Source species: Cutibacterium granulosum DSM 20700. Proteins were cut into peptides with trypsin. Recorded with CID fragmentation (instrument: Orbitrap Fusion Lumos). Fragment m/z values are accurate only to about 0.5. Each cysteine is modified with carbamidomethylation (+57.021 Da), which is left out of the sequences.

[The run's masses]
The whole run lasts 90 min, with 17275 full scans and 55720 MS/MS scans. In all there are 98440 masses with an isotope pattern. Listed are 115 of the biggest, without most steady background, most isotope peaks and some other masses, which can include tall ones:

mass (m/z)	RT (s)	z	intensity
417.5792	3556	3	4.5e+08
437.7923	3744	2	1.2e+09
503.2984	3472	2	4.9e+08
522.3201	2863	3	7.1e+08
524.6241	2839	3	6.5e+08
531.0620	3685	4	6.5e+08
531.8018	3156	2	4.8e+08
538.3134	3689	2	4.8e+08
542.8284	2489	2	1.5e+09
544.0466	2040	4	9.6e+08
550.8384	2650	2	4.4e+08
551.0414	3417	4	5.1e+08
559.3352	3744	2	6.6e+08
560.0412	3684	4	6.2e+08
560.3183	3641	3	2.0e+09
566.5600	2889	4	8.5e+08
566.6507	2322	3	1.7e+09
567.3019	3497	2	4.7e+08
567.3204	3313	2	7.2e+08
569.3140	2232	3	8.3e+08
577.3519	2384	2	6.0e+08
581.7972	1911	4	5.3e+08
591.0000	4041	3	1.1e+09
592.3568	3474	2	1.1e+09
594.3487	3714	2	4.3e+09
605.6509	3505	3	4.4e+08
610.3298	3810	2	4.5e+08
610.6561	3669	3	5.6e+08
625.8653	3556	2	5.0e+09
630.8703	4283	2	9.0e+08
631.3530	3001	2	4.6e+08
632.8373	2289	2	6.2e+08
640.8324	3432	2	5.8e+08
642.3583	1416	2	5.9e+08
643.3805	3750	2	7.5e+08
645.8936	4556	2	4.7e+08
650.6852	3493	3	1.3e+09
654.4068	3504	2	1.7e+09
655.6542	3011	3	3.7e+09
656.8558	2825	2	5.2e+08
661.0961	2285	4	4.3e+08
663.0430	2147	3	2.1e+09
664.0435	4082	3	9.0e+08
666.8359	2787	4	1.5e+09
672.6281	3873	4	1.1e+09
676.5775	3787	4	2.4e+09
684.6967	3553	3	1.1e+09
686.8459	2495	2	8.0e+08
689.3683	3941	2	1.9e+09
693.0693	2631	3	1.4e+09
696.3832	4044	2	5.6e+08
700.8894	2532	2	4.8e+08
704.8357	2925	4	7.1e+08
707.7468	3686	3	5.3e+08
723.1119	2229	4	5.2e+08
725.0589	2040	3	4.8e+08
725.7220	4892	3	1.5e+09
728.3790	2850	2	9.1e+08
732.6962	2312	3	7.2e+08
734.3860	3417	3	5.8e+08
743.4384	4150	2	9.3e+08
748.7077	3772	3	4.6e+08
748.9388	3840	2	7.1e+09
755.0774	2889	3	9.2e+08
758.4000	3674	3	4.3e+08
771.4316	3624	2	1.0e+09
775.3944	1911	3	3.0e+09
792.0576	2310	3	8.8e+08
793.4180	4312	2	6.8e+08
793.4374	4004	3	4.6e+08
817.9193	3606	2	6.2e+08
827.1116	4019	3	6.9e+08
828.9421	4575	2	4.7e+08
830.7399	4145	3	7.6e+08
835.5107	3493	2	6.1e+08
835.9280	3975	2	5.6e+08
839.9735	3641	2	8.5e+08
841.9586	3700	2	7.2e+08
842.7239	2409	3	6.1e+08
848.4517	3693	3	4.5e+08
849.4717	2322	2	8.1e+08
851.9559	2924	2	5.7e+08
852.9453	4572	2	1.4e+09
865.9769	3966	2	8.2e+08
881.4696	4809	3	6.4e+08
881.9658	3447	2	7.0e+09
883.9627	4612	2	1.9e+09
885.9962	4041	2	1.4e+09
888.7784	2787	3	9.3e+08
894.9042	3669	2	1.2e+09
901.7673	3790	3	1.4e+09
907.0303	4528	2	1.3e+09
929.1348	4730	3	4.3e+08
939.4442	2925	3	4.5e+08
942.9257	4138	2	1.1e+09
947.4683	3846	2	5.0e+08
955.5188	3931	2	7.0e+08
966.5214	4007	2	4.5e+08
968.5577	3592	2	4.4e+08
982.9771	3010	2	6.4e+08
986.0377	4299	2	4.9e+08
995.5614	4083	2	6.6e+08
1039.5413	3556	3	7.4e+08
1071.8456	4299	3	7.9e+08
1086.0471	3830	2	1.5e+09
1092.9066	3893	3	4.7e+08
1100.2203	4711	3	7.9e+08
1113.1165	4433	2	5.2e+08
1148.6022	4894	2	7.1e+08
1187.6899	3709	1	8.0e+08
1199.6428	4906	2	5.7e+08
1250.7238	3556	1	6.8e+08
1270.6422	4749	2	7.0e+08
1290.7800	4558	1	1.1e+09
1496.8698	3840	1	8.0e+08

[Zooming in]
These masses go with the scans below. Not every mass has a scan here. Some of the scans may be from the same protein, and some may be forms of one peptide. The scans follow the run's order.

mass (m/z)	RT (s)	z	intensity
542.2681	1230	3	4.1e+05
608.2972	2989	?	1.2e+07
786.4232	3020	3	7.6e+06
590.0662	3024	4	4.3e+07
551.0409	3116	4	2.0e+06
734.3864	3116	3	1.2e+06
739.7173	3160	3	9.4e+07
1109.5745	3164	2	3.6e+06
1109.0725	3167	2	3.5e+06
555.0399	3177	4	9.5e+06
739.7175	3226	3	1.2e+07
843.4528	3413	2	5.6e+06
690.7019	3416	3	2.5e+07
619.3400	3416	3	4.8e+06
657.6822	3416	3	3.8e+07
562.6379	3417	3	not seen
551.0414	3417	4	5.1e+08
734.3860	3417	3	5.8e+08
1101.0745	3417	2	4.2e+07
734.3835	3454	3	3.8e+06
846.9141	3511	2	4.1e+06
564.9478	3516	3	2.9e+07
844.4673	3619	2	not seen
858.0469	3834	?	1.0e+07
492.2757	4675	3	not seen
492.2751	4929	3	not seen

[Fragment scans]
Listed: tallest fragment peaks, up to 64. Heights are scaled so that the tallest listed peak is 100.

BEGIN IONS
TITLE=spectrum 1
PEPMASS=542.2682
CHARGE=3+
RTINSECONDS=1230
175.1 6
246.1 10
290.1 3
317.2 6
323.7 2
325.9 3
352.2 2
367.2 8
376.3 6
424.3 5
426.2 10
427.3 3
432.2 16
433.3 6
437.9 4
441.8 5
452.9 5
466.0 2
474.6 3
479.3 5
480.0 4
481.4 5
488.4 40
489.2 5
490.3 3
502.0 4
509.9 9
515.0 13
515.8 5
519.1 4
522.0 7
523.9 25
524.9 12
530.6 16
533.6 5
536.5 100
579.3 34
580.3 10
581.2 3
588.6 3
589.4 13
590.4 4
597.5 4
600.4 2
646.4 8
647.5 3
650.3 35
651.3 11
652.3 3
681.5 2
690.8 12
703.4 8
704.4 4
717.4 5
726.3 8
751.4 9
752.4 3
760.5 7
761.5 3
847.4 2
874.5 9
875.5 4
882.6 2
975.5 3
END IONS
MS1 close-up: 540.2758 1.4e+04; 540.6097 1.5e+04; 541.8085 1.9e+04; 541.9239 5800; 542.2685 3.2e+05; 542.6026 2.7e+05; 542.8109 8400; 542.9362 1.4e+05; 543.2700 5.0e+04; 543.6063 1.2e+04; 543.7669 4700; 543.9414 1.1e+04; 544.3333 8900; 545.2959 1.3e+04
Best match: RVAVYGGGNTAM(+15.99)DAAR
How sure: confident
Source protein: dihydrouracil dehydrogenase (NAD(+)) (H641_03827, U1GK06)
Annotated peaks: y1 = 175.1, y2 = 246.1, y5^2+ = 290.1, y3 = 317.2, b6^2+ = 323.7, b7^2+ = 352.2, b4 = 426.2, b4 isotope = 427.3, y4 = 432.2, b9^2+ = 437.9, b10^2+ = 488.4, y11-H2O^2+ = 509.9, b11-H2O^2+ = 515.0, b11^2+ = 523.9, parent-H2O^3+ = 536.5, y5 = 579.3, y5 isotope = 580.3, b5 = 589.4, b5 isotope = 590.4, y12^2+ = 600.4, b6 = 646.4, b6 isotope = 647.5, y6 = 650.3, y6 isotope = 651.3, b14^2+ = 690.8, b7 = 703.4, b7 isotope = 704.4, y7 = 751.4, y7 isotope = 752.4, b8 = 760.5, b8 isotope = 761.5, y8-H2O = 847.4, b9 = 874.5, b9 isotope = 875.5, b10 = 975.5

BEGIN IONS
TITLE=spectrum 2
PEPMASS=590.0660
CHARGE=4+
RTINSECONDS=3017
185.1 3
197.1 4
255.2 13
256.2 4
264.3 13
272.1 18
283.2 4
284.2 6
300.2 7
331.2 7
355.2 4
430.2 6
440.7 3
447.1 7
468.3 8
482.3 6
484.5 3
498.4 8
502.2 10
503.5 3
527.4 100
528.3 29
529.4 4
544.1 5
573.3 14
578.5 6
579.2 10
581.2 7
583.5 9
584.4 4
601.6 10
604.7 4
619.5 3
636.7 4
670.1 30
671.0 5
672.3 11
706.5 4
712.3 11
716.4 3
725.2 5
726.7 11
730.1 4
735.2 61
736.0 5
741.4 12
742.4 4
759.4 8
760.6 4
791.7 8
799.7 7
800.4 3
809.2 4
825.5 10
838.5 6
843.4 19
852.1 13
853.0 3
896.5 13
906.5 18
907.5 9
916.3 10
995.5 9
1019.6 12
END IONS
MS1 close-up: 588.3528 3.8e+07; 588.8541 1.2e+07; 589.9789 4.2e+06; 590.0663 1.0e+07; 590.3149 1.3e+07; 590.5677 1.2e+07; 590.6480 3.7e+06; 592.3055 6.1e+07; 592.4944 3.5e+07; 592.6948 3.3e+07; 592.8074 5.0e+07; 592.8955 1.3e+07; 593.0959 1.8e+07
Best match: RMVDAVSFLHDVSTGSKPVVGR
How sure: confident
Source protein: dihydrouracil dehydrogenase (NAD(+)) (H641_03827, U1GK06)
Annotated peaks: y5^2+ = 264.3, y3 = 331.2, y4 = 430.2, b4 = 502.2, y5 = 527.4, y5 isotope = 528.3, b5 = 573.3, y12^2+ = 601.6, y13^2+ = 670.1, b6 = 672.3, y14^2+ = 726.7, b7-H2O = 741.4, b7 = 759.4, b7 isotope = 760.6, b16^2+ = 852.1, b8 = 906.5, b8 isotope = 907.5, b17^2+ = 916.3, b9 = 1019.6

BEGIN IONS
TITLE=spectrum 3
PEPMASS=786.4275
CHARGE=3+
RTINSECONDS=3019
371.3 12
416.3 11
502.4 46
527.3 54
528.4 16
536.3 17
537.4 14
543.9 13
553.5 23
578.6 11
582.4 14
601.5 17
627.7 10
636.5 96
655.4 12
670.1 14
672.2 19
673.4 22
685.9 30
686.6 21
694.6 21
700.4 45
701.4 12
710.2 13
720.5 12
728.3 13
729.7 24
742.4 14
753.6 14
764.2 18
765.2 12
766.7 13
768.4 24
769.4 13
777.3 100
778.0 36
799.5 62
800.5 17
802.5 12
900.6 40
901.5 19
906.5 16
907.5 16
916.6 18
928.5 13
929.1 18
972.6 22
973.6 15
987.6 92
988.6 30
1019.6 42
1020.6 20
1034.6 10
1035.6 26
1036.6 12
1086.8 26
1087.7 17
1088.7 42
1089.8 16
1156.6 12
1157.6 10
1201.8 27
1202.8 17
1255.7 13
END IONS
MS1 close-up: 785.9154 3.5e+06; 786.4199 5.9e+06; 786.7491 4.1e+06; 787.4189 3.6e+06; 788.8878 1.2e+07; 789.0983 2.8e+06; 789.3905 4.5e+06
Same neutral mass as scan 2, at another charge and at about the same time. Shared peaks include scan 2's b4, b8, b9, y5, y12^2+ and y13^2+.
Best match: RMVDAVSFLHDVSTGSKPVVGR
How sure: fairly confident
Source protein: dihydrouracil dehydrogenase (NAD(+)) (H641_03827, U1GK06)
Annotated peaks: b4 = 502.4, y5 = 527.3, y5 isotope = 528.4, y11^2+ = 543.9, y12^2+ = 601.5, b11^2+ = 636.5, y6 = 655.4, y13^2+ = 670.1, b12^2+ = 685.9, b13-H2O^2+ = 720.5, b13^2+ = 729.7, y7 or b7-NH3 = 742.4, y8 = 799.5, y8 isotope = 800.5, y9 = 900.6, y9 isotope = 901.5, b8 = 906.5, y18^2+ = 928.5, y10 = 987.6, y10 isotope = 988.6, b9 = 1019.6, b9 isotope = 1020.6, y20^2+ = 1035.6, y11 = 1086.8, y11 isotope = 1087.7, b10 = 1156.6, b10 isotope = 1157.6, y12 = 1201.8, y12 isotope = 1202.8

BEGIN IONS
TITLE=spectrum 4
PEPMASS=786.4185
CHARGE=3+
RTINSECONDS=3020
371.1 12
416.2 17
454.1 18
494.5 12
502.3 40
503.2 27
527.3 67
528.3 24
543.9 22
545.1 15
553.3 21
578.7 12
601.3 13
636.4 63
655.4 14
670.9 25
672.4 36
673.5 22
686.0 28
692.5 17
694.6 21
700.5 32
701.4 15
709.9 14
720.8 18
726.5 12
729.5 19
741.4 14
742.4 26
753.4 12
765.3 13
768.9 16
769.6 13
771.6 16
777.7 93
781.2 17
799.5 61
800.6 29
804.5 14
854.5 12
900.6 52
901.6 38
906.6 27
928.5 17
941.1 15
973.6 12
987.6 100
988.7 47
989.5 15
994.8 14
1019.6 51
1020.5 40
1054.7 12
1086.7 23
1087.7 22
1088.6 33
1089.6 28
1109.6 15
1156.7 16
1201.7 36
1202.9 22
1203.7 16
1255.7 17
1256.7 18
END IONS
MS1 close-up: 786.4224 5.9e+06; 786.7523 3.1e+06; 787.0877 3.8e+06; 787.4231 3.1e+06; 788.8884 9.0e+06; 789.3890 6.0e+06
Same neutral mass as scan 2, at another charge and at about the same time. Shared peaks include that scan's b4, b6, b8, b9, y5, y12^2+ and y14^2+.
Best match: RMVDAVSFLHDVSTGSKPVVGR
How sure: confident
Source protein: dihydrouracil dehydrogenase (NAD(+)) (H641_03827, U1GK06)
Annotated peaks: y10^2+ = 494.5, b4 = 502.3, y5 = 527.3, y5 isotope = 528.3, y11^2+ = 543.9, y12^2+ = 601.3, b11^2+ = 636.4, y6 or b6-NH3 = 655.4, b6 = 672.4, b12^2+ = 686.0, y14^2+ = 726.5, b13^2+ = 729.5, b7-H2O = 741.4, b7-NH3 or y7 = 742.4, y8 = 799.5, y8 isotope = 800.6, y9 = 900.6, y9 isotope = 901.6, b8 = 906.6, y18^2+ = 928.5, y10 = 987.6, y10 isotope = 988.7, b9 = 1019.6, b9 isotope = 1020.5, b20-H2O^2+ = 1054.7, y11 = 1086.7, b10 = 1156.7, y12 = 1201.7

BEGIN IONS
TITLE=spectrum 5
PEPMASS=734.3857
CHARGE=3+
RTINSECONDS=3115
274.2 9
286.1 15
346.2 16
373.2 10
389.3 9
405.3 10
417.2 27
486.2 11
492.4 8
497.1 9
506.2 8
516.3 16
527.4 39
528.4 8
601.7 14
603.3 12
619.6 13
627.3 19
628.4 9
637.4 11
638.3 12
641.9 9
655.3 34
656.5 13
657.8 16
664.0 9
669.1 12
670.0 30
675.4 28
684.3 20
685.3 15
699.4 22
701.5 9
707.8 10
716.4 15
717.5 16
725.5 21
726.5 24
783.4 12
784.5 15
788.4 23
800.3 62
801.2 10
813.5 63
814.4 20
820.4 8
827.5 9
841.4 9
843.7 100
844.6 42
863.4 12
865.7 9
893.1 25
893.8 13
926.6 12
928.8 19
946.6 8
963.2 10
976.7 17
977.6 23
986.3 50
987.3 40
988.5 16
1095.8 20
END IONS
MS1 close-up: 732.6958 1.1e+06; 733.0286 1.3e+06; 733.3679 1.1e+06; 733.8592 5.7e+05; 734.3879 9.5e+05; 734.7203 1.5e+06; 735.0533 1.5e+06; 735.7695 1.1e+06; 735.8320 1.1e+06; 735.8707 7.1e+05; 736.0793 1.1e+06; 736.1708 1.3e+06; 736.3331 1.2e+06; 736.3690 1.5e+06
Relative to scan 4, the neutral mass is about 156.10 Da lighter. Shared peaks include that scan's y5, y12^2+, y14^2+ and y18^2+. Moved by the same mass: that scan's b4 to 346.2 (b3 here), b6 to 516.3 (b5 here), b9 to 863.4 (b8 here).
Best match: MVDAVSFLHDVSTGSKPVVGR
How sure: confident
Source protein: dihydrouracil dehydrogenase (NAD(+)) (H641_03827, U1GK06)
Annotated peaks: b3 = 346.2, b4 = 417.2, b5 = 516.3, y5 = 527.4, y5 isotope = 528.4, y12^2+ = 601.7, b6 = 603.3, y6-H2O = 637.4, y6 = 655.3, y6 isotope = 656.5, y13^2+ = 670.0, y14^2+ = 726.5, y15^2+ = 800.3, y16^2+ = 843.7, b8 = 863.4, y17^2+ = 893.1, y18^2+ = 928.8, y19^2+ = 986.3

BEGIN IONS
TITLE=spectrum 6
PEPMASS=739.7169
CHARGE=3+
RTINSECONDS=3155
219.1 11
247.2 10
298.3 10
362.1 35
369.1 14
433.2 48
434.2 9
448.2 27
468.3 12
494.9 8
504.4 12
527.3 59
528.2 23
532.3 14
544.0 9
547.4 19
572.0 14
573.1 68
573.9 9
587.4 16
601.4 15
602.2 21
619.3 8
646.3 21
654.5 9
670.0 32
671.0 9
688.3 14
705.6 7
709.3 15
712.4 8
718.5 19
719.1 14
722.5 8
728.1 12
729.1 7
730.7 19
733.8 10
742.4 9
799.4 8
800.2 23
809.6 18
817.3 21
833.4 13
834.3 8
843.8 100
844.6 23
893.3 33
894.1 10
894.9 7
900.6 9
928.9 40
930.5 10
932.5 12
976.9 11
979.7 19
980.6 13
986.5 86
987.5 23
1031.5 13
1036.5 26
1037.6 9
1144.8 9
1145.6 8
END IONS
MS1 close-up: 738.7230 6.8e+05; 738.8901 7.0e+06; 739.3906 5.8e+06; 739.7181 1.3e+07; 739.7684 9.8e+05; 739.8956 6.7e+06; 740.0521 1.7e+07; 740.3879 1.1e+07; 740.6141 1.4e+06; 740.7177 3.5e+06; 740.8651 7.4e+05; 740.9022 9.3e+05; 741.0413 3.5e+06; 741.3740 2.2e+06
Compared with scan 5, the neutral mass is about 15.99 Da heavier. Shared peaks include scan 5's y5, y12^2+, y13^2+, y15^2+, y16^2+, y17^2+, y18^2+ and y19^2+. Shifted by that mass: that scan's b3 to 362.1, b4 to 433.2, b5 to 532.3, b6 to 619.3.
Best match: M(+15.99)VDAVSFLHDVSTGSKPVVGR
How sure: confident
Source protein: dihydrouracil dehydrogenase (NAD(+)) (H641_03827, U1GK06)
Annotated peaks: a2 = 219.1, b2 = 247.2, b3 = 362.1, b4 = 433.2, b4 isotope = 434.2, y5 = 527.3, y5 isotope = 528.2, b5 = 532.3, y11^2+ = 544.0, y12^2+ = 601.4, b6 = 619.3, y13^2+ = 670.0, parent-H2O^3+ = 733.8, y7 = 742.4, y8 = 799.4, y15^2+ = 800.2, y16^2+ = 843.8, y17^2+ = 893.3, y9 = 900.6, y18^2+ = 928.9, y19^2+ = 986.5

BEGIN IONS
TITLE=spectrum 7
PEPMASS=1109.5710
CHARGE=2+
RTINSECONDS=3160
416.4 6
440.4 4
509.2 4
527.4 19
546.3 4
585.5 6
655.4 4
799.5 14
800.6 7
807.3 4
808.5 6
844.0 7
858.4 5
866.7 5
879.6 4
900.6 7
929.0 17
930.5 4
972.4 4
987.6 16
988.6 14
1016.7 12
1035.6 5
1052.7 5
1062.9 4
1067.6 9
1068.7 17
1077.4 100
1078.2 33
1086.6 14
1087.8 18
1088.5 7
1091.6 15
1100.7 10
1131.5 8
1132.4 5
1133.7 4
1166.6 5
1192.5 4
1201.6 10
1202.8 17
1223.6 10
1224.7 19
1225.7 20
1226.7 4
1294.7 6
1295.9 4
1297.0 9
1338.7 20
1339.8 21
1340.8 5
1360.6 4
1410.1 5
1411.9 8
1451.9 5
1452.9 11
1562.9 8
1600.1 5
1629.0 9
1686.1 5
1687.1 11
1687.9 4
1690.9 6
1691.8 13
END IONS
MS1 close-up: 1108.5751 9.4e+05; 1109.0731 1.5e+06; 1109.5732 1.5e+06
Best match: M(+15.99)VDAVSFLHDVSTGSKPVVGR selected as M+1
How sure: confident
Source protein: dihydrouracil dehydrogenase (NAD(+)) (H641_03827, U1GK06)
Annotated peaks: y5-H2O = 509.2, y5 = 527.4, y6 = 655.4, y8 = 799.5, y8 isotope = 800.6, b8 = 879.6, y9 = 900.6, y18^2+ = 929.0, y10 = 987.6, b9 = 1016.7, y20^2+ = 1035.6, y11-H2O = 1068.7, y11 = 1086.6, b10 = 1131.5, b10 isotope = 1132.4, y12 = 1201.6, y13 = 1338.7, y13 isotope = 1339.8, y14 = 1451.9, b15 = 1562.9, y16 = 1686.1, b16 = 1690.9

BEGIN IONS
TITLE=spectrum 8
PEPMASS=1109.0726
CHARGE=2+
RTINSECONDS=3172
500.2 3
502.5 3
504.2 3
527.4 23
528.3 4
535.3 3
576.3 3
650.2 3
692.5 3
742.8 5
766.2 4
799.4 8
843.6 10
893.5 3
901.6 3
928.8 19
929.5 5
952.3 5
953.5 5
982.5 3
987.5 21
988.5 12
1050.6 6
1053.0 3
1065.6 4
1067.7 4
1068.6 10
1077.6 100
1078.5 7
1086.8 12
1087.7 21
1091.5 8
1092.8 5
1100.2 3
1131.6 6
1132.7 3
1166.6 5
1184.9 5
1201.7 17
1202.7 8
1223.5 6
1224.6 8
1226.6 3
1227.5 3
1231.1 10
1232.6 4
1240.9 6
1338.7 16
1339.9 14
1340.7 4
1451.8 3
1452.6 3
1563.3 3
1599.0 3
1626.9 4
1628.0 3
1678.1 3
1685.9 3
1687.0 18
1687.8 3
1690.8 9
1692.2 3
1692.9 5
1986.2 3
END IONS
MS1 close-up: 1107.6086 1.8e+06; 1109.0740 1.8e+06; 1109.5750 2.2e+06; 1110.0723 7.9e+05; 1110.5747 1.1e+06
The same neutral mass as scan 6, in a different charge state and at about the same time. Shared peaks include scan 6's y5, y8, y16^2+ and y18^2+.
Best match: M(+15.99)VDAVSFLHDVSTGSKPVVGR
How sure: confident
Source protein: dihydrouracil dehydrogenase (NAD(+)) (H641_03827, U1GK06)
Annotated peaks: a5 = 504.2, y5 = 527.4, y5 isotope = 528.3, b7 = 766.2, y8 = 799.4, y16^2+ = 843.6, y18^2+ = 928.8, y10 = 987.5, y11-H2O = 1068.6, y11 = 1086.8, parent-H2O^2+ = 1100.2, b10 = 1131.6, b10 isotope = 1132.7, y12 = 1201.7, y12 isotope = 1202.7, y13 = 1338.7, y13 isotope = 1339.9, y14 = 1451.8, y15 = 1599.0, y16 = 1685.9, b16 = 1690.8, b19 = 1986.2

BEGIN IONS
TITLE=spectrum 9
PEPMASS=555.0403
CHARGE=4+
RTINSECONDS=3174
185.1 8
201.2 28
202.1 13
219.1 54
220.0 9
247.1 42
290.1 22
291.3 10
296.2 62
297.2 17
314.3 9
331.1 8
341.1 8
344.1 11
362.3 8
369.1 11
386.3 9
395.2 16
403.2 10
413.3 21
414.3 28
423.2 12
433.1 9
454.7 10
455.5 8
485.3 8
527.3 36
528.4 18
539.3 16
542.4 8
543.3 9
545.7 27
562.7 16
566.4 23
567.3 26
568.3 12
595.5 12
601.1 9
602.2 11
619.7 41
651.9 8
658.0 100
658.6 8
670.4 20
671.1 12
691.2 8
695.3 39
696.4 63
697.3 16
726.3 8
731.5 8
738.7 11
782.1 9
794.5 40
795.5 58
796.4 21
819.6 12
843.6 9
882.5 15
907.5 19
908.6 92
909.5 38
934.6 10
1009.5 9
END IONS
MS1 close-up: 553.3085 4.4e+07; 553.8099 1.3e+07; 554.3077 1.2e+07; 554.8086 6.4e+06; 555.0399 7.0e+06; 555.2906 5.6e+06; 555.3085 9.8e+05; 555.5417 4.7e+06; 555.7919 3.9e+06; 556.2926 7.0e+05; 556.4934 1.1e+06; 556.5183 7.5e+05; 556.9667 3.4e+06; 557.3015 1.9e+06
Same neutral mass as scan 6, at another charge and at about the same time. The peaks in common include that scan's b2, b3, b4, y5, y13^2+ and y16^2+.
Best match: M(+15.99)VDAVSFLHDVSTGSKPVVGR
How sure: confident
Source protein: dihydrouracil dehydrogenase (NAD(+)) (H641_03827, U1GK06)
Annotated peaks: a2 = 219.1, b2 = 247.1, y3 = 331.1, b3-H2O = 344.1, b3 = 362.3, y4-NH3 = 413.3, b4 = 433.1, y10-H2O^2+ = 485.3, y5 = 527.3, b10^2+ = 566.4, y18^3+ = 619.7, y19^3+ = 658.0, y13^2+ = 670.4, y14^2+ = 726.3, b14^2+ = 738.7, b15^2+ = 782.1, y16^2+ = 843.6, y9-H2O = 882.5

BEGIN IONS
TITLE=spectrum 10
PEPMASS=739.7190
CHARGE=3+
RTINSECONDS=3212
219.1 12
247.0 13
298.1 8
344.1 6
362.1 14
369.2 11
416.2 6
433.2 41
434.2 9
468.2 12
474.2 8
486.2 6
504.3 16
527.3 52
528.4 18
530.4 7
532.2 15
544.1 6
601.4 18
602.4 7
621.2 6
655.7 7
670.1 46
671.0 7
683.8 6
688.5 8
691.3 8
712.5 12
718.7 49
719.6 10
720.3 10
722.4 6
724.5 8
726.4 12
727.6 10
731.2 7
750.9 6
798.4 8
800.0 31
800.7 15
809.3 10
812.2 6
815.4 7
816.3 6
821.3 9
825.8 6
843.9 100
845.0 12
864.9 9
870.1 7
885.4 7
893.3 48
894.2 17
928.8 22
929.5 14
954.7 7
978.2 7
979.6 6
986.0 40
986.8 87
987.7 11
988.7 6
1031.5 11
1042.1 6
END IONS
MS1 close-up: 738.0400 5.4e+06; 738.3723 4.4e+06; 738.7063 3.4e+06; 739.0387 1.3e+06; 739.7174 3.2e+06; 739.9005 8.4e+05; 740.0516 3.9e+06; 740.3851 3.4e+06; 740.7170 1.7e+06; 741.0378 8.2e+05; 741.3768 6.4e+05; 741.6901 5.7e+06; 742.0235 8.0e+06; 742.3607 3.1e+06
The same neutral mass as scan 9, at another charge. The peaks in common include scan 9's b2, b3, b4, y5, y13^2+, y14^2+ and y16^2+.
Best match: M(+15.99)VDAVSFLHDVSTGSKPVVGR
How sure: confident
Source protein: dihydrouracil dehydrogenase (NAD(+)) (H641_03827, U1GK06)
Annotated peaks: a2 = 219.1, b2 = 247.0, b3-H2O = 344.1, b3 = 362.1, b4 = 433.2, b4 isotope = 434.2, y5 = 527.3, y5 isotope = 528.4, b5 = 532.2, y12^2+ = 601.4, y13^2+ = 670.1, y7-H2O = 724.5, y14^2+ = 726.4, y15^2+ = 800.0, y16^2+ = 843.9, y17^2+ = 893.3, y18^2+ = 928.8, y19^2+ = 986.0

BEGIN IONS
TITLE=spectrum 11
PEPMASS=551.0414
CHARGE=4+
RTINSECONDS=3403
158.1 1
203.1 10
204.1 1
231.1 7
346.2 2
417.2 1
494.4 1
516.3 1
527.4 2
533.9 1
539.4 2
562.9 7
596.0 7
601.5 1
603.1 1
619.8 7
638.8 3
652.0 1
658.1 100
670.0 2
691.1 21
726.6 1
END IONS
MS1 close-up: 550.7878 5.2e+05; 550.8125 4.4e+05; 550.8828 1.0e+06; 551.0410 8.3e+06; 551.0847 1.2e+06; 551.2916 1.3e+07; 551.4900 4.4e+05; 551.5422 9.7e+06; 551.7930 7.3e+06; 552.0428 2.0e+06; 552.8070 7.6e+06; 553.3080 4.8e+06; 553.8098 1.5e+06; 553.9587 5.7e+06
Same neutral mass as scan 5, in a different charge state, but 5 min later. Shared peaks include scan 5's b3, b4, b5 and y5.
Best match: MVDAVSFLHDVSTGSKPVVGR
How sure: confident
Source protein: dihydrouracil dehydrogenase (NAD(+)) (H641_03827, U1GK06)
Annotated peaks: a2 = 203.1, b2 = 231.1, b3 = 346.2, b4 = 417.2, b5 = 516.3, y5 = 527.4, y16^3+ = 562.9, y17^3+ = 596.0, y19^3+ = 658.1, y20^3+ = 691.1

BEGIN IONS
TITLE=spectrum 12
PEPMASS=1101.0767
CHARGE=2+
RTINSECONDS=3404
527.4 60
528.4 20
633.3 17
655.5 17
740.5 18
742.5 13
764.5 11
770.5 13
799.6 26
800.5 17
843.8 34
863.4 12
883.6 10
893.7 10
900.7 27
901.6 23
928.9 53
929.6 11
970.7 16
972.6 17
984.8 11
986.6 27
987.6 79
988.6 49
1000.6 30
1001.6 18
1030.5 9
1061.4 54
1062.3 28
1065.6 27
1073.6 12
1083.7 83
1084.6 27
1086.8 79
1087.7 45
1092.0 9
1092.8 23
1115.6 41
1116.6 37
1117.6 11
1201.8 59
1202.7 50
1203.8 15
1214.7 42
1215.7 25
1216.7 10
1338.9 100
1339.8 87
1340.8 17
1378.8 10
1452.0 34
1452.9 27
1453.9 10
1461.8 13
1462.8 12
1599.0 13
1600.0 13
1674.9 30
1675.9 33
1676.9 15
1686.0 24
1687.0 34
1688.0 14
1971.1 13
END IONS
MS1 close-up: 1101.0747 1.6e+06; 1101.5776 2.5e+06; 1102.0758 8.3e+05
The same neutral mass as scan 5, in a different charge state, but 5 min later. Recurring here: that scan's b8, y5, y6, y16^2+ and y18^2+.
Best match: MVDAVSFLHDVSTGSKPVVGR
How sure: confident
Source protein: dihydrouracil dehydrogenase (NAD(+)) (H641_03827, U1GK06)
Annotated peaks: y5 = 527.4, y5 isotope = 528.4, y6 = 655.5, y7 = 742.5, y8 = 799.6, y8 isotope = 800.5, y16^2+ = 843.8, b8 = 863.4, y9-NH3 = 883.6, y9 = 900.7, y18^2+ = 928.9, y10-NH3 = 970.7, a9 = 972.6, y10 = 987.6, y10 isotope = 988.6, b9 = 1000.6, b9 isotope = 1001.6, y11 = 1086.8, y11 isotope = 1087.7, parent-H2O^2+ = 1092.0, b10 = 1115.6, y12 = 1201.8, y12 isotope = 1202.7, b11 = 1214.7, b11 isotope = 1215.7, y13 = 1338.9, y13 isotope = 1339.8, y14 = 1452.0, y14 isotope = 1452.9, y15 = 1599.0, y15 isotope = 1600.0, b16 = 1674.9, b16 isotope = 1675.9, y16 = 1686.0, y19 = 1971.1

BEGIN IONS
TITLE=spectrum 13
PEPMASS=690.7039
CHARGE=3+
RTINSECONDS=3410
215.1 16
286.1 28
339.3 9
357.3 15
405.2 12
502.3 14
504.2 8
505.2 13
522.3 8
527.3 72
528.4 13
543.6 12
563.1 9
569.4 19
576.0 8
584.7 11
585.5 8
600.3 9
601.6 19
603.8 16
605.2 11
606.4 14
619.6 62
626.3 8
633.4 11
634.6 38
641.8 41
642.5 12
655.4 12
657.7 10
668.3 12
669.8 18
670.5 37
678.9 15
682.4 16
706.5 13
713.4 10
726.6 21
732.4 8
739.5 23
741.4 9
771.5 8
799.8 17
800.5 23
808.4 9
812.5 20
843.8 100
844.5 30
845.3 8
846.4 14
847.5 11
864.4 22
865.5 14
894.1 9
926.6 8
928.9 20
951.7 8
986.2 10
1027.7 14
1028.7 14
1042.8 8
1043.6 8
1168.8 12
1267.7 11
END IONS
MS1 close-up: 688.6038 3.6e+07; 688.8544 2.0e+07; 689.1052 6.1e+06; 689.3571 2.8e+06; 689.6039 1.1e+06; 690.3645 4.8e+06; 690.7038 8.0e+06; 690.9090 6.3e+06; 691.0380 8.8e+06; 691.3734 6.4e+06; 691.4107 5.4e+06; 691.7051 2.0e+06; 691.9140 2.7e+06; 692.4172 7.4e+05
Relative to scan 5, this peptide measures about 131.05 Da lighter. Shared peaks include that scan's y5, y6, y12^2+, y13^2+, y14^2+, y16^2+, y18^2+ and y19^2+. Shifted by that mass: scan 5's b3 to 215.1 (b2 here), b4 to 286.1 (b3 here), b8 to 732.4 (b7 here).
Best match: VDAVSFLHDVSTGSKPVVGR
How sure: confident
Source protein: dihydrouracil dehydrogenase (NAD(+)) (H641_03827, U1GK06)
Annotated peaks: b2 = 215.1, b3 = 286.1, y5 = 527.3, y5 isotope = 528.4, y12^2+ = 601.6, y18^3+ = 619.6, y6 = 655.4, y13^2+ = 669.8, y14^2+ = 726.6, b7 = 732.4, y16^2+ = 843.8, y18^2+ = 928.9, y19^2+ = 986.2

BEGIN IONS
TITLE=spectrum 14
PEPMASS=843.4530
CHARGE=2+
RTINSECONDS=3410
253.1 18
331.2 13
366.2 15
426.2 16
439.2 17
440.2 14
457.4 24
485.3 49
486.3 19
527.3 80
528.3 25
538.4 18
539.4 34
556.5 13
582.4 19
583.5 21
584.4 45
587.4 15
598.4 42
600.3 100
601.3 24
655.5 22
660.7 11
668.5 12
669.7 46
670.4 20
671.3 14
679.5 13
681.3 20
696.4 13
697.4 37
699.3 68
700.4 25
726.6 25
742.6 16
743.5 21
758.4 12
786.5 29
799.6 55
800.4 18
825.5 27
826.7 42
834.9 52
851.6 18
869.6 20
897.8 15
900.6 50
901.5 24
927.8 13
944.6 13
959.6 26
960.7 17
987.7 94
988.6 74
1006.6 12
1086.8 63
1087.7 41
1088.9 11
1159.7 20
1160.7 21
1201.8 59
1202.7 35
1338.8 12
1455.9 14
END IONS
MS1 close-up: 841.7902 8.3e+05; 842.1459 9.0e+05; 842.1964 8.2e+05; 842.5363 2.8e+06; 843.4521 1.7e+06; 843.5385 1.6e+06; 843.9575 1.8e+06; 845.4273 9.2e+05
Against scan 13, this peptide measures about 384.20 Da lighter. Recurring here: that scan's y5, y6 and y14^2+.
Best match: SFLHDVSTGSKPVVGR
How sure: confident
Source protein: dihydrouracil dehydrogenase (NAD(+)) (H641_03827, U1GK06)
Annotated peaks: y3 = 331.2, a4 = 457.4, b4 = 485.3, b4 isotope = 486.3, y5 = 527.3, y5 isotope = 528.3, b5-H2O = 582.4, b5 = 600.3, b5 isotope = 601.3, y6 = 655.5, b6 = 699.3, b6 isotope = 700.4, y14^2+ = 726.6, y7 = 742.6, b7 = 786.5, y8 = 799.6, y8 isotope = 800.4, parent-H2O^2+ = 834.9, y9 = 900.6, y9 isotope = 901.5, b9 = 944.6, y10 = 987.7, y10 isotope = 988.6, y11 = 1086.8, y11 isotope = 1087.7, b11 = 1159.7, y12 = 1201.8, y12 isotope = 1202.7, y13 = 1338.8

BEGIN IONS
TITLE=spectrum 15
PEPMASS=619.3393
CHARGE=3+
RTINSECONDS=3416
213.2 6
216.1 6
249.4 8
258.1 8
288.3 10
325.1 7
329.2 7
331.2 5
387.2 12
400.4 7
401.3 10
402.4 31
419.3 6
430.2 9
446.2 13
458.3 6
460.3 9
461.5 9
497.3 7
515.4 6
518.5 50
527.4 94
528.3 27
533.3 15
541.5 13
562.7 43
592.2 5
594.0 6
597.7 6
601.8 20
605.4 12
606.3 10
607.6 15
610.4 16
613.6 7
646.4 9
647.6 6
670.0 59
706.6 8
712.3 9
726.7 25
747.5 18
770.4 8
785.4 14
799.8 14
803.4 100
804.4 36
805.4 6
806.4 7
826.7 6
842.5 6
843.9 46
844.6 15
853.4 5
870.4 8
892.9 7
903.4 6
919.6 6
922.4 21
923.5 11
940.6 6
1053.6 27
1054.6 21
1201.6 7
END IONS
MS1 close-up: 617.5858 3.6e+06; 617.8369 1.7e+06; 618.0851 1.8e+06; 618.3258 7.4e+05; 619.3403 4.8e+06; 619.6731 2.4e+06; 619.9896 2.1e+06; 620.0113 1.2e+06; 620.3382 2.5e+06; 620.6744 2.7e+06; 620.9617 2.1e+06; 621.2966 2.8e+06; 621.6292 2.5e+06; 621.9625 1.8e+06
Compared with scan 14, this peptide measures about 170.10 Da heavier. Shared peaks include that scan's y5, y8 and y14^2+. Shifted by that mass: that scan's b5 to 770.4 (b7 here).
Best match: AVSFLHDVSTGSKPVVGR
How sure: confident
Source protein: dihydrouracil dehydrogenase (NAD(+)) (H641_03827, U1GK06)
Annotated peaks: b3 = 258.1, y8^2+ = 400.4, y4 = 430.2, b5 = 518.5, y5 = 527.4, y5 isotope = 528.3, y16^3+ = 562.7, y12^2+ or b12^2+ = 601.8, parent-H2O^3+ = 613.6, y13^2+ = 670.0, y14^2+ = 726.7, b7 = 770.4, y8 = 799.8, y16^2+ = 843.9

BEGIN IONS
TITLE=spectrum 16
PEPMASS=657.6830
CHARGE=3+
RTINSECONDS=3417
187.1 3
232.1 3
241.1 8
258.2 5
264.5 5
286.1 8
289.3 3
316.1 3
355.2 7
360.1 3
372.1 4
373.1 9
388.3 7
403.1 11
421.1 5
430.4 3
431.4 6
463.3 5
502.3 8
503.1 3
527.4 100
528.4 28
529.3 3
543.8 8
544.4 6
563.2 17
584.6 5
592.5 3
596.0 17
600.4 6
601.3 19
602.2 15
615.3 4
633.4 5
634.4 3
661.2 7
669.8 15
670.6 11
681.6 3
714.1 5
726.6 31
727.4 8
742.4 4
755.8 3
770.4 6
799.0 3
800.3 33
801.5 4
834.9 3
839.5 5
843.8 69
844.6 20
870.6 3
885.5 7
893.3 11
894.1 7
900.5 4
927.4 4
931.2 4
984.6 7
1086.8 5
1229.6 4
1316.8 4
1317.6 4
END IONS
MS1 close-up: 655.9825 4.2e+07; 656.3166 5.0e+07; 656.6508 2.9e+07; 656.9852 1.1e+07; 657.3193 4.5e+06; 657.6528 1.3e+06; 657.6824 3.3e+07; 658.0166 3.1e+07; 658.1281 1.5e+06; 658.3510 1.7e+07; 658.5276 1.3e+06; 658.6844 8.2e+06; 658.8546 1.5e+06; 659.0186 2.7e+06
Against scan 13, the neutral mass is about 99.06 Da lighter. Recurring here: that scan's y5, y12^2+, y13^2+, y14^2+ and y16^2+. Moved by the same mass: scan 13's b3 to 187.1 (b2 here), b7 to 633.4 (b6 here).
Best match: DAVSFLHDVSTGSKPVVGR
How sure: confident
Source protein: dihydrouracil dehydrogenase (NAD(+)) (H641_03827, U1GK06)
Annotated peaks: b2 = 187.1, y2 = 232.1, a3 = 258.2, b3 = 286.1, b4-H2O = 355.2, b4 = 373.1, y4 = 430.4, b5-H2O = 502.3, b5-H2O isotope = 503.1, y5 = 527.4, y5 isotope = 528.4, y11^2+ = 543.8, y17^3+ = 596.0, y12^2+ = 601.3, b6 = 633.4, b6 isotope = 634.4, y13^2+ = 669.8, y14^2+ = 726.6, y7 = 742.4, b7 = 770.4, y15^2+ = 800.3, y16^2+ = 843.8, b17^2+ = 870.6, b8 = 885.5, y17^2+ = 893.3, y9 = 900.5, b9 = 984.6, y11 = 1086.8, b12 = 1229.6, b13 = 1316.8, b13 isotope = 1317.6

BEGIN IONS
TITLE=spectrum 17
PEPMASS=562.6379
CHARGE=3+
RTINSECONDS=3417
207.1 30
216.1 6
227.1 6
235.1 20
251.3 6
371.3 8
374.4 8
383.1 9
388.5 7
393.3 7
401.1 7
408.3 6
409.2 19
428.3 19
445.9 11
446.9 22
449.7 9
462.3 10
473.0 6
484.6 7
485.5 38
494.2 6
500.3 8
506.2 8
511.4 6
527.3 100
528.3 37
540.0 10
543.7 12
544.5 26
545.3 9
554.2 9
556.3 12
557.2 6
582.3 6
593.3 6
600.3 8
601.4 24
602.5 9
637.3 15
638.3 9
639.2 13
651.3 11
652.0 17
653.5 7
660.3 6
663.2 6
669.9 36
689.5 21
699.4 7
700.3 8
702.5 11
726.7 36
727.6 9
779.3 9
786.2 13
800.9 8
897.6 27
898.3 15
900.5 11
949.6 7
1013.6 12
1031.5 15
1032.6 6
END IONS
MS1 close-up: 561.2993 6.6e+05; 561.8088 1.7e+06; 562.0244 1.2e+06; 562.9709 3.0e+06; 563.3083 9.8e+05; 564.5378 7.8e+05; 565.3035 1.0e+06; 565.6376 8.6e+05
Same neutral mass as scan 14, in a different charge state and at about the same time. Shared peaks include that scan's b5, b6, y5, y9 and y14^2+.
Best match: SFLHDVSTGSKPVVGR
How sure: confident
Source protein: dihydrouracil dehydrogenase (NAD(+)) (H641_03827, U1GK06)
Annotated peaks: a2 = 207.1, b2 = 235.1, b9^2+ = 473.0, b4 or y10-H2O^2+ = 485.5, y10^2+ = 494.2, y5 = 527.3, y5 isotope = 528.3, y11^2+ = 543.7, b5-H2O = 582.3, b5 = 600.3, y12^2+ = 601.4, y6-H2O = 637.3, y13^2+ = 669.9, b6 = 699.4, y14^2+ = 726.7, y9 = 900.5, b10 = 1031.5, b10 isotope = 1032.6

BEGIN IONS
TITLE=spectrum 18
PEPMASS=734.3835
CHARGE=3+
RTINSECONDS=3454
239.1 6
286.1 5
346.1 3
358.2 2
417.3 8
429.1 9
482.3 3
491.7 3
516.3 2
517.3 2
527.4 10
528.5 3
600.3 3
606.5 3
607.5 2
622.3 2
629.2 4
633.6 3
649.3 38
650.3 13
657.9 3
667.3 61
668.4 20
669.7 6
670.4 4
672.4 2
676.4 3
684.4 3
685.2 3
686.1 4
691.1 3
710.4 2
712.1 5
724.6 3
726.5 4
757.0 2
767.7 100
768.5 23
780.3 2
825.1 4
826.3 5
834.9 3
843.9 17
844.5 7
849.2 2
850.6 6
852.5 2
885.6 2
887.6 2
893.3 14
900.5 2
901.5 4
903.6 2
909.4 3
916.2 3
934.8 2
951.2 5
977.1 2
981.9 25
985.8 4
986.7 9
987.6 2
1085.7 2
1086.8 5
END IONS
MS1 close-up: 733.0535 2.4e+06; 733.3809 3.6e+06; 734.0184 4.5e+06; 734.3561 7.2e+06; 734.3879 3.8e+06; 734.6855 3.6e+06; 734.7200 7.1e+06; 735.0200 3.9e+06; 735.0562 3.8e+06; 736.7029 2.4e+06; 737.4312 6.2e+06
The same precursor as scan 5, but 6 min later. Shared peaks include that scan's b3, b4, b5, y5, y14^2+, y16^2+ and y17^2+.
Best match: MVDAVSFLHDVSTGSKPVVGR
How sure: fairly confident
Source protein: dihydrouracil dehydrogenase (NAD(+)) (H641_03827, U1GK06)
Annotated peaks: b3 = 346.1, b4 = 417.3, b5 = 516.3, y5 = 527.4, y5 isotope = 528.5, y14^2+ = 726.5, y16^2+ = 843.9, y17^2+ = 893.3, y9 = 900.5, y11 = 1086.8

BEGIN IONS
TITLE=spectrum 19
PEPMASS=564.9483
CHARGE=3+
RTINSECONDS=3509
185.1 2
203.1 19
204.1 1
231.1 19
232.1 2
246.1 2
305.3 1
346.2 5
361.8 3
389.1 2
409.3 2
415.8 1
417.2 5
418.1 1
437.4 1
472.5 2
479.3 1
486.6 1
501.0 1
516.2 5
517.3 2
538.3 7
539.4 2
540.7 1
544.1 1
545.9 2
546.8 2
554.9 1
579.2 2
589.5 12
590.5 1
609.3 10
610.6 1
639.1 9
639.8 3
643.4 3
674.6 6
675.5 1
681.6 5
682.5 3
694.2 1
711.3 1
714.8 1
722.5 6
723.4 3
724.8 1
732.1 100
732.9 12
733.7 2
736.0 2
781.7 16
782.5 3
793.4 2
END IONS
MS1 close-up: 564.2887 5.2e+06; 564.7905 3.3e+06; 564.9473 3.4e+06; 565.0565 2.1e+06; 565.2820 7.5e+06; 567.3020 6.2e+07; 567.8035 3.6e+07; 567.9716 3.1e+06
Compared with scan 18, the neutral mass is about 508.31 Da lighter. Recurring here: scan 18's b3, b4 and b5. Moved by the same mass, divided by the ion's charge: that scan's y16^2+ to 589.5 (y11^2+ here), y17^2+ to 639.1 (y12^2+ here).
Best match: MVDAVSFLHDVSTGSK
How sure: confident
Source protein: dihydrouracil dehydrogenase (NAD(+)) (H641_03827, U1GK06)
Annotated peaks: a2 = 203.1, b2 = 231.1, b3 = 346.2, b4 = 417.2, b4 isotope = 418.1, b5 = 516.2, b5 isotope = 517.3, y10^2+ = 545.9, y11^2+ = 589.5, y12^2+ = 639.1, y13^2+ = 674.6, y14^2+ = 732.1, y15^2+ = 781.7

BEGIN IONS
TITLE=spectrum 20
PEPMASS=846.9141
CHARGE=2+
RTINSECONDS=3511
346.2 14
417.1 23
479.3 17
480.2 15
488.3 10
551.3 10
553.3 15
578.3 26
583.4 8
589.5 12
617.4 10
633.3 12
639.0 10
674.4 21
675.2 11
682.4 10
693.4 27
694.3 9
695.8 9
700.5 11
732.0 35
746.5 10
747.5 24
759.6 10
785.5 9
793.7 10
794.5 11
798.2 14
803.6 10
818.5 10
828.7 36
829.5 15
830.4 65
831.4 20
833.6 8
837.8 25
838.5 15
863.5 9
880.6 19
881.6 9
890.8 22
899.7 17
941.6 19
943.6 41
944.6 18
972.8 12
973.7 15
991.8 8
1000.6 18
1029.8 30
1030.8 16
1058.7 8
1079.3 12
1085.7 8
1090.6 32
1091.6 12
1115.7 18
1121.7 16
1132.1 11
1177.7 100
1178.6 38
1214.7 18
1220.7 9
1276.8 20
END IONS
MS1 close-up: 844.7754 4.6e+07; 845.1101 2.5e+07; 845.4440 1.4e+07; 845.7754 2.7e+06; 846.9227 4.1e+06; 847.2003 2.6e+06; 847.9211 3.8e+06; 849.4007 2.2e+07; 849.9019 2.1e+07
The same neutral mass as scan 19, at another charge and at about the same time. The peaks in common include that scan's b3, b4, y11^2+, y12^2+, y13^2+ and y14^2+.
Best match: MVDAVSFLHDVSTGSK
How sure: confident
Source protein: dihydrouracil dehydrogenase (NAD(+)) (H641_03827, U1GK06)
Annotated peaks: b3 = 346.2, b4 = 417.1, y5 = 479.3, a5 = 488.3, y6 = 578.3, y11^2+ = 589.5, y12^2+ = 639.0, y13^2+ = 674.4, y7 = 693.4, y7 isotope = 694.3, y14^2+ = 732.0, y8 = 830.4, y8 isotope = 831.4, parent-H2O^2+ = 837.8, b8 = 863.5, y9 = 943.6, y9 isotope = 944.6, b9 = 1000.6, y10 = 1090.6, y10 isotope = 1091.6, b10 = 1115.7, y11 = 1177.7, y11 isotope = 1178.6, b11 = 1214.7, y12 = 1276.8

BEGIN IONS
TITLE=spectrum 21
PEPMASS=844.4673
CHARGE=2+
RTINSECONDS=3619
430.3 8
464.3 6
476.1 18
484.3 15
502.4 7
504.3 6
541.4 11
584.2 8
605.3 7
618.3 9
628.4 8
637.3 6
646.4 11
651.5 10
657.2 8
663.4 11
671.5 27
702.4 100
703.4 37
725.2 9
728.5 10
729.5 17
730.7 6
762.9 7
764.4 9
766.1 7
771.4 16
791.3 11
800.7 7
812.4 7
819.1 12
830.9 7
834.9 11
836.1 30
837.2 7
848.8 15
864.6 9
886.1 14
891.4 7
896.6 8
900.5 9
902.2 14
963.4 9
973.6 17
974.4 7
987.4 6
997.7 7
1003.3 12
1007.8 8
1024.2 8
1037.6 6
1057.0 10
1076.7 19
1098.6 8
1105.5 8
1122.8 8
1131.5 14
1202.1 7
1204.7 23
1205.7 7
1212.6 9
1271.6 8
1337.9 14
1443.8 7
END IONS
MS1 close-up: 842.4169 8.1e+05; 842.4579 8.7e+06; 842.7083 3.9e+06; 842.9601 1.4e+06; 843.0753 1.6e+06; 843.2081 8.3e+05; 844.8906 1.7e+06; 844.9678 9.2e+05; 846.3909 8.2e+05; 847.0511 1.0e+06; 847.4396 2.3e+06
Best match: GRFDAVFVAIGAHLSK
How sure: fairly confident
Source protein: dihydrouracil dehydrogenase (NAD(+)) (H641_03827, U1GK06)
Annotated peaks: b4 = 476.1, y4 = 484.3, a6 = 618.3, b6-H2O = 628.4, b6 = 646.4, b13^2+ = 671.5, b15^2+ = 771.4, b9 = 963.4, b10 = 1076.7, b12 = 1204.7, b12 isotope = 1205.7, y12 = 1212.6

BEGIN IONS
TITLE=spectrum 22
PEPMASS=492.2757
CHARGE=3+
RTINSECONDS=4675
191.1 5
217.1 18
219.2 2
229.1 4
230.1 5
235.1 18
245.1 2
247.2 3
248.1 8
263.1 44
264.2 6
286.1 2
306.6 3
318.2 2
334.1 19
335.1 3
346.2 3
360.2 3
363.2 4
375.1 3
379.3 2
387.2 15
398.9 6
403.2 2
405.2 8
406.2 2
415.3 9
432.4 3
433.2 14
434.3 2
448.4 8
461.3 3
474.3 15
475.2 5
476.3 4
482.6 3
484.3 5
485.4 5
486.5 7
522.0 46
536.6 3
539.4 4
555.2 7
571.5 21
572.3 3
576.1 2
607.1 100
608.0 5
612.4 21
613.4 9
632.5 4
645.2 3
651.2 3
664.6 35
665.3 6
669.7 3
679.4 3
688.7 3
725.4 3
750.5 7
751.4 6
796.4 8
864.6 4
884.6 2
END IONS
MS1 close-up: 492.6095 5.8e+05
Relative to scan 21, the neutral mass is about 213.11 Da lighter. Recurring here: that scan's y4. Shifted by that mass: that scan's b4 to 263.1 (b2 here), b6 to 433.2 (b4 here), b9 to 750.5 (b7 here).
Best match: FDAVFVAIGAHLSK
How sure: confident
Source protein: dihydrouracil dehydrogenase (NAD(+)) (H641_03827, U1GK06)
Annotated peaks: y2-NH3 or b4^2+ = 217.1, a2 = 235.1, b2-H2O = 245.1, b2 = 263.1, b3 = 334.1, y7^2+ = 363.2, b4-H2O = 415.3, b4 = 433.2, b4 isotope = 434.3, y9^2+ = 448.4, y4 = 484.3, y10^2+ = 522.0, y5 = 555.2, y11^2+ = 571.5, y12^2+ = 607.1, y6 = 612.4, y6 isotope = 613.4, y13^2+ = 664.6, b6 = 679.4, y7 = 725.4, b7 = 750.5, y8 = 796.4

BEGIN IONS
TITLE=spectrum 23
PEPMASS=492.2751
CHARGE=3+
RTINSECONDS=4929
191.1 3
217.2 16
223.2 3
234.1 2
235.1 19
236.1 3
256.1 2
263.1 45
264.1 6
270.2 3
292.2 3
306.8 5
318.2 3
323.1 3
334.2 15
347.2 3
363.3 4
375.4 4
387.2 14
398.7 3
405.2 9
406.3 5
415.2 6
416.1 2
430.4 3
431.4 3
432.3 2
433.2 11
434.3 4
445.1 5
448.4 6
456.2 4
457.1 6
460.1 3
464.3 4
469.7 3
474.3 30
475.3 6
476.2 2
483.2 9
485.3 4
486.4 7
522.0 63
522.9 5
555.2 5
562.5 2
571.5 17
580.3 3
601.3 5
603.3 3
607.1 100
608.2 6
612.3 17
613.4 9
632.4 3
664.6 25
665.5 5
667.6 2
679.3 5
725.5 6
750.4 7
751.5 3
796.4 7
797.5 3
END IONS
Same precursor as scan 22, but 4 min later. Recurring here: that scan's y7, y7^2+, y8, y9^2+, y10^2+, y11^2+, y12^2+ and y13^2+.
Best match: FDAVFVAIGAHLSK
How sure: confident
Source protein: dihydrouracil dehydrogenase (NAD(+)) (H641_03827, U1GK06)
Annotated peaks: y2-NH3 or b4^2+ = 217.2, y2 = 234.1, a2 = 235.1, b2 = 263.1, b3 = 334.2, y3 = 347.2, y7^2+ = 363.3, y8^2+ = 398.7, a4 or y12^3+ = 405.2, b4-H2O = 415.2, b4-H2O isotope = 416.1, b4 = 433.2, b4 isotope = 434.3, y9^2+ = 448.4, y10^2+ = 522.0, y11^2+ = 571.5, b5 = 580.3, y12^2+ = 607.1, y6 = 612.3, y6 isotope = 613.4, y13^2+ = 664.6, b6 = 679.3, y7 = 725.5, b7 = 750.4, b7 isotope = 751.5, y8 = 796.4, y8 isotope = 797.5

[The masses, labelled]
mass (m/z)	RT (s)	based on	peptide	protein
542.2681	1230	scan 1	RVAVYGGGNTAM(+15.99)DAAR	dihydrouracil dehydrogenase (NAD(+)) (U1GK06)
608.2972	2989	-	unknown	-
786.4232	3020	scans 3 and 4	RMVDAVSFLHDVSTGSKPVVGR	dihydrouracil dehydrogenase (NAD(+)) (U1GK06)
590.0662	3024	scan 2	RMVDAVSFLHDVSTGSKPVVGR	dihydrouracil dehydrogenase (NAD(+)) (U1GK06)
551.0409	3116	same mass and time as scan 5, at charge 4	MVDAVSFLHDVSTGSKPVVGR	dihydrouracil dehydrogenase (NAD(+)) (U1GK06)
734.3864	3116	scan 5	MVDAVSFLHDVSTGSKPVVGR	dihydrouracil dehydrogenase (NAD(+)) (U1GK06)
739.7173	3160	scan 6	M(+15.99)VDAVSFLHDVSTGSKPVVGR	dihydrouracil dehydrogenase (NAD(+)) (U1GK06)
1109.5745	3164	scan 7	M(+15.99)VDAVSFLHDVSTGSKPVVGR selected as M+1	dihydrouracil dehydrogenase (NAD(+)) (U1GK06)
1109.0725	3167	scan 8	M(+15.99)VDAVSFLHDVSTGSKPVVGR	dihydrouracil dehydrogenase (NAD(+)) (U1GK06)
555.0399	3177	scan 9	M(+15.99)VDAVSFLHDVSTGSKPVVGR	dihydrouracil dehydrogenase (NAD(+)) (U1GK06)
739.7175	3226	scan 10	M(+15.99)VDAVSFLHDVSTGSKPVVGR	dihydrouracil dehydrogenase (NAD(+)) (U1GK06)
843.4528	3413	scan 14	SFLHDVSTGSKPVVGR	dihydrouracil dehydrogenase (NAD(+)) (U1GK06)
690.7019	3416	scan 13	VDAVSFLHDVSTGSKPVVGR	dihydrouracil dehydrogenase (NAD(+)) (U1GK06)
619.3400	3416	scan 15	AVSFLHDVSTGSKPVVGR	dihydrouracil dehydrogenase (NAD(+)) (U1GK06)
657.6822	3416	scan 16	DAVSFLHDVSTGSKPVVGR	dihydrouracil dehydrogenase (NAD(+)) (U1GK06)
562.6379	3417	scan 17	SFLHDVSTGSKPVVGR	dihydrouracil dehydrogenase (NAD(+)) (U1GK06)
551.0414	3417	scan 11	MVDAVSFLHDVSTGSKPVVGR	dihydrouracil dehydrogenase (NAD(+)) (U1GK06)
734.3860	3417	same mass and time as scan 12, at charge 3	MVDAVSFLHDVSTGSKPVVGR	dihydrouracil dehydrogenase (NAD(+)) (U1GK06)
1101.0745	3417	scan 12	MVDAVSFLHDVSTGSKPVVGR	dihydrouracil dehydrogenase (NAD(+)) (U1GK06)
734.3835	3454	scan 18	MVDAVSFLHDVSTGSKPVVGR	dihydrouracil dehydrogenase (NAD(+)) (U1GK06)
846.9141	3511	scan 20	MVDAVSFLHDVSTGSK	dihydrouracil dehydrogenase (NAD(+)) (U1GK06)
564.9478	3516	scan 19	MVDAVSFLHDVSTGSK	dihydrouracil dehydrogenase (NAD(+)) (U1GK06)
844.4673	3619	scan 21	GRFDAVFVAIGAHLSK	dihydrouracil dehydrogenase (NAD(+)) (U1GK06)
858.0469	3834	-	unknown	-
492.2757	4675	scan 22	FDAVFVAIGAHLSK	dihydrouracil dehydrogenase (NAD(+)) (U1GK06)
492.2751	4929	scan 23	FDAVFVAIGAHLSK	dihydrouracil dehydrogenase (NAD(+)) (U1GK06)

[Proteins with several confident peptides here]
- Scans 1, 2, 3, 4, 5, 6, 7, 8, 9, 10, 11, 12, 13, 14, 15, 16, 17, 18, 19, 20, 21, 22 and 23: 10 peptides of dihydrouracil dehydrogenase (NAD(+)) (H641_03827, U1GK06). These scans cover residues 224-239 and 250-287 of its 594 residues.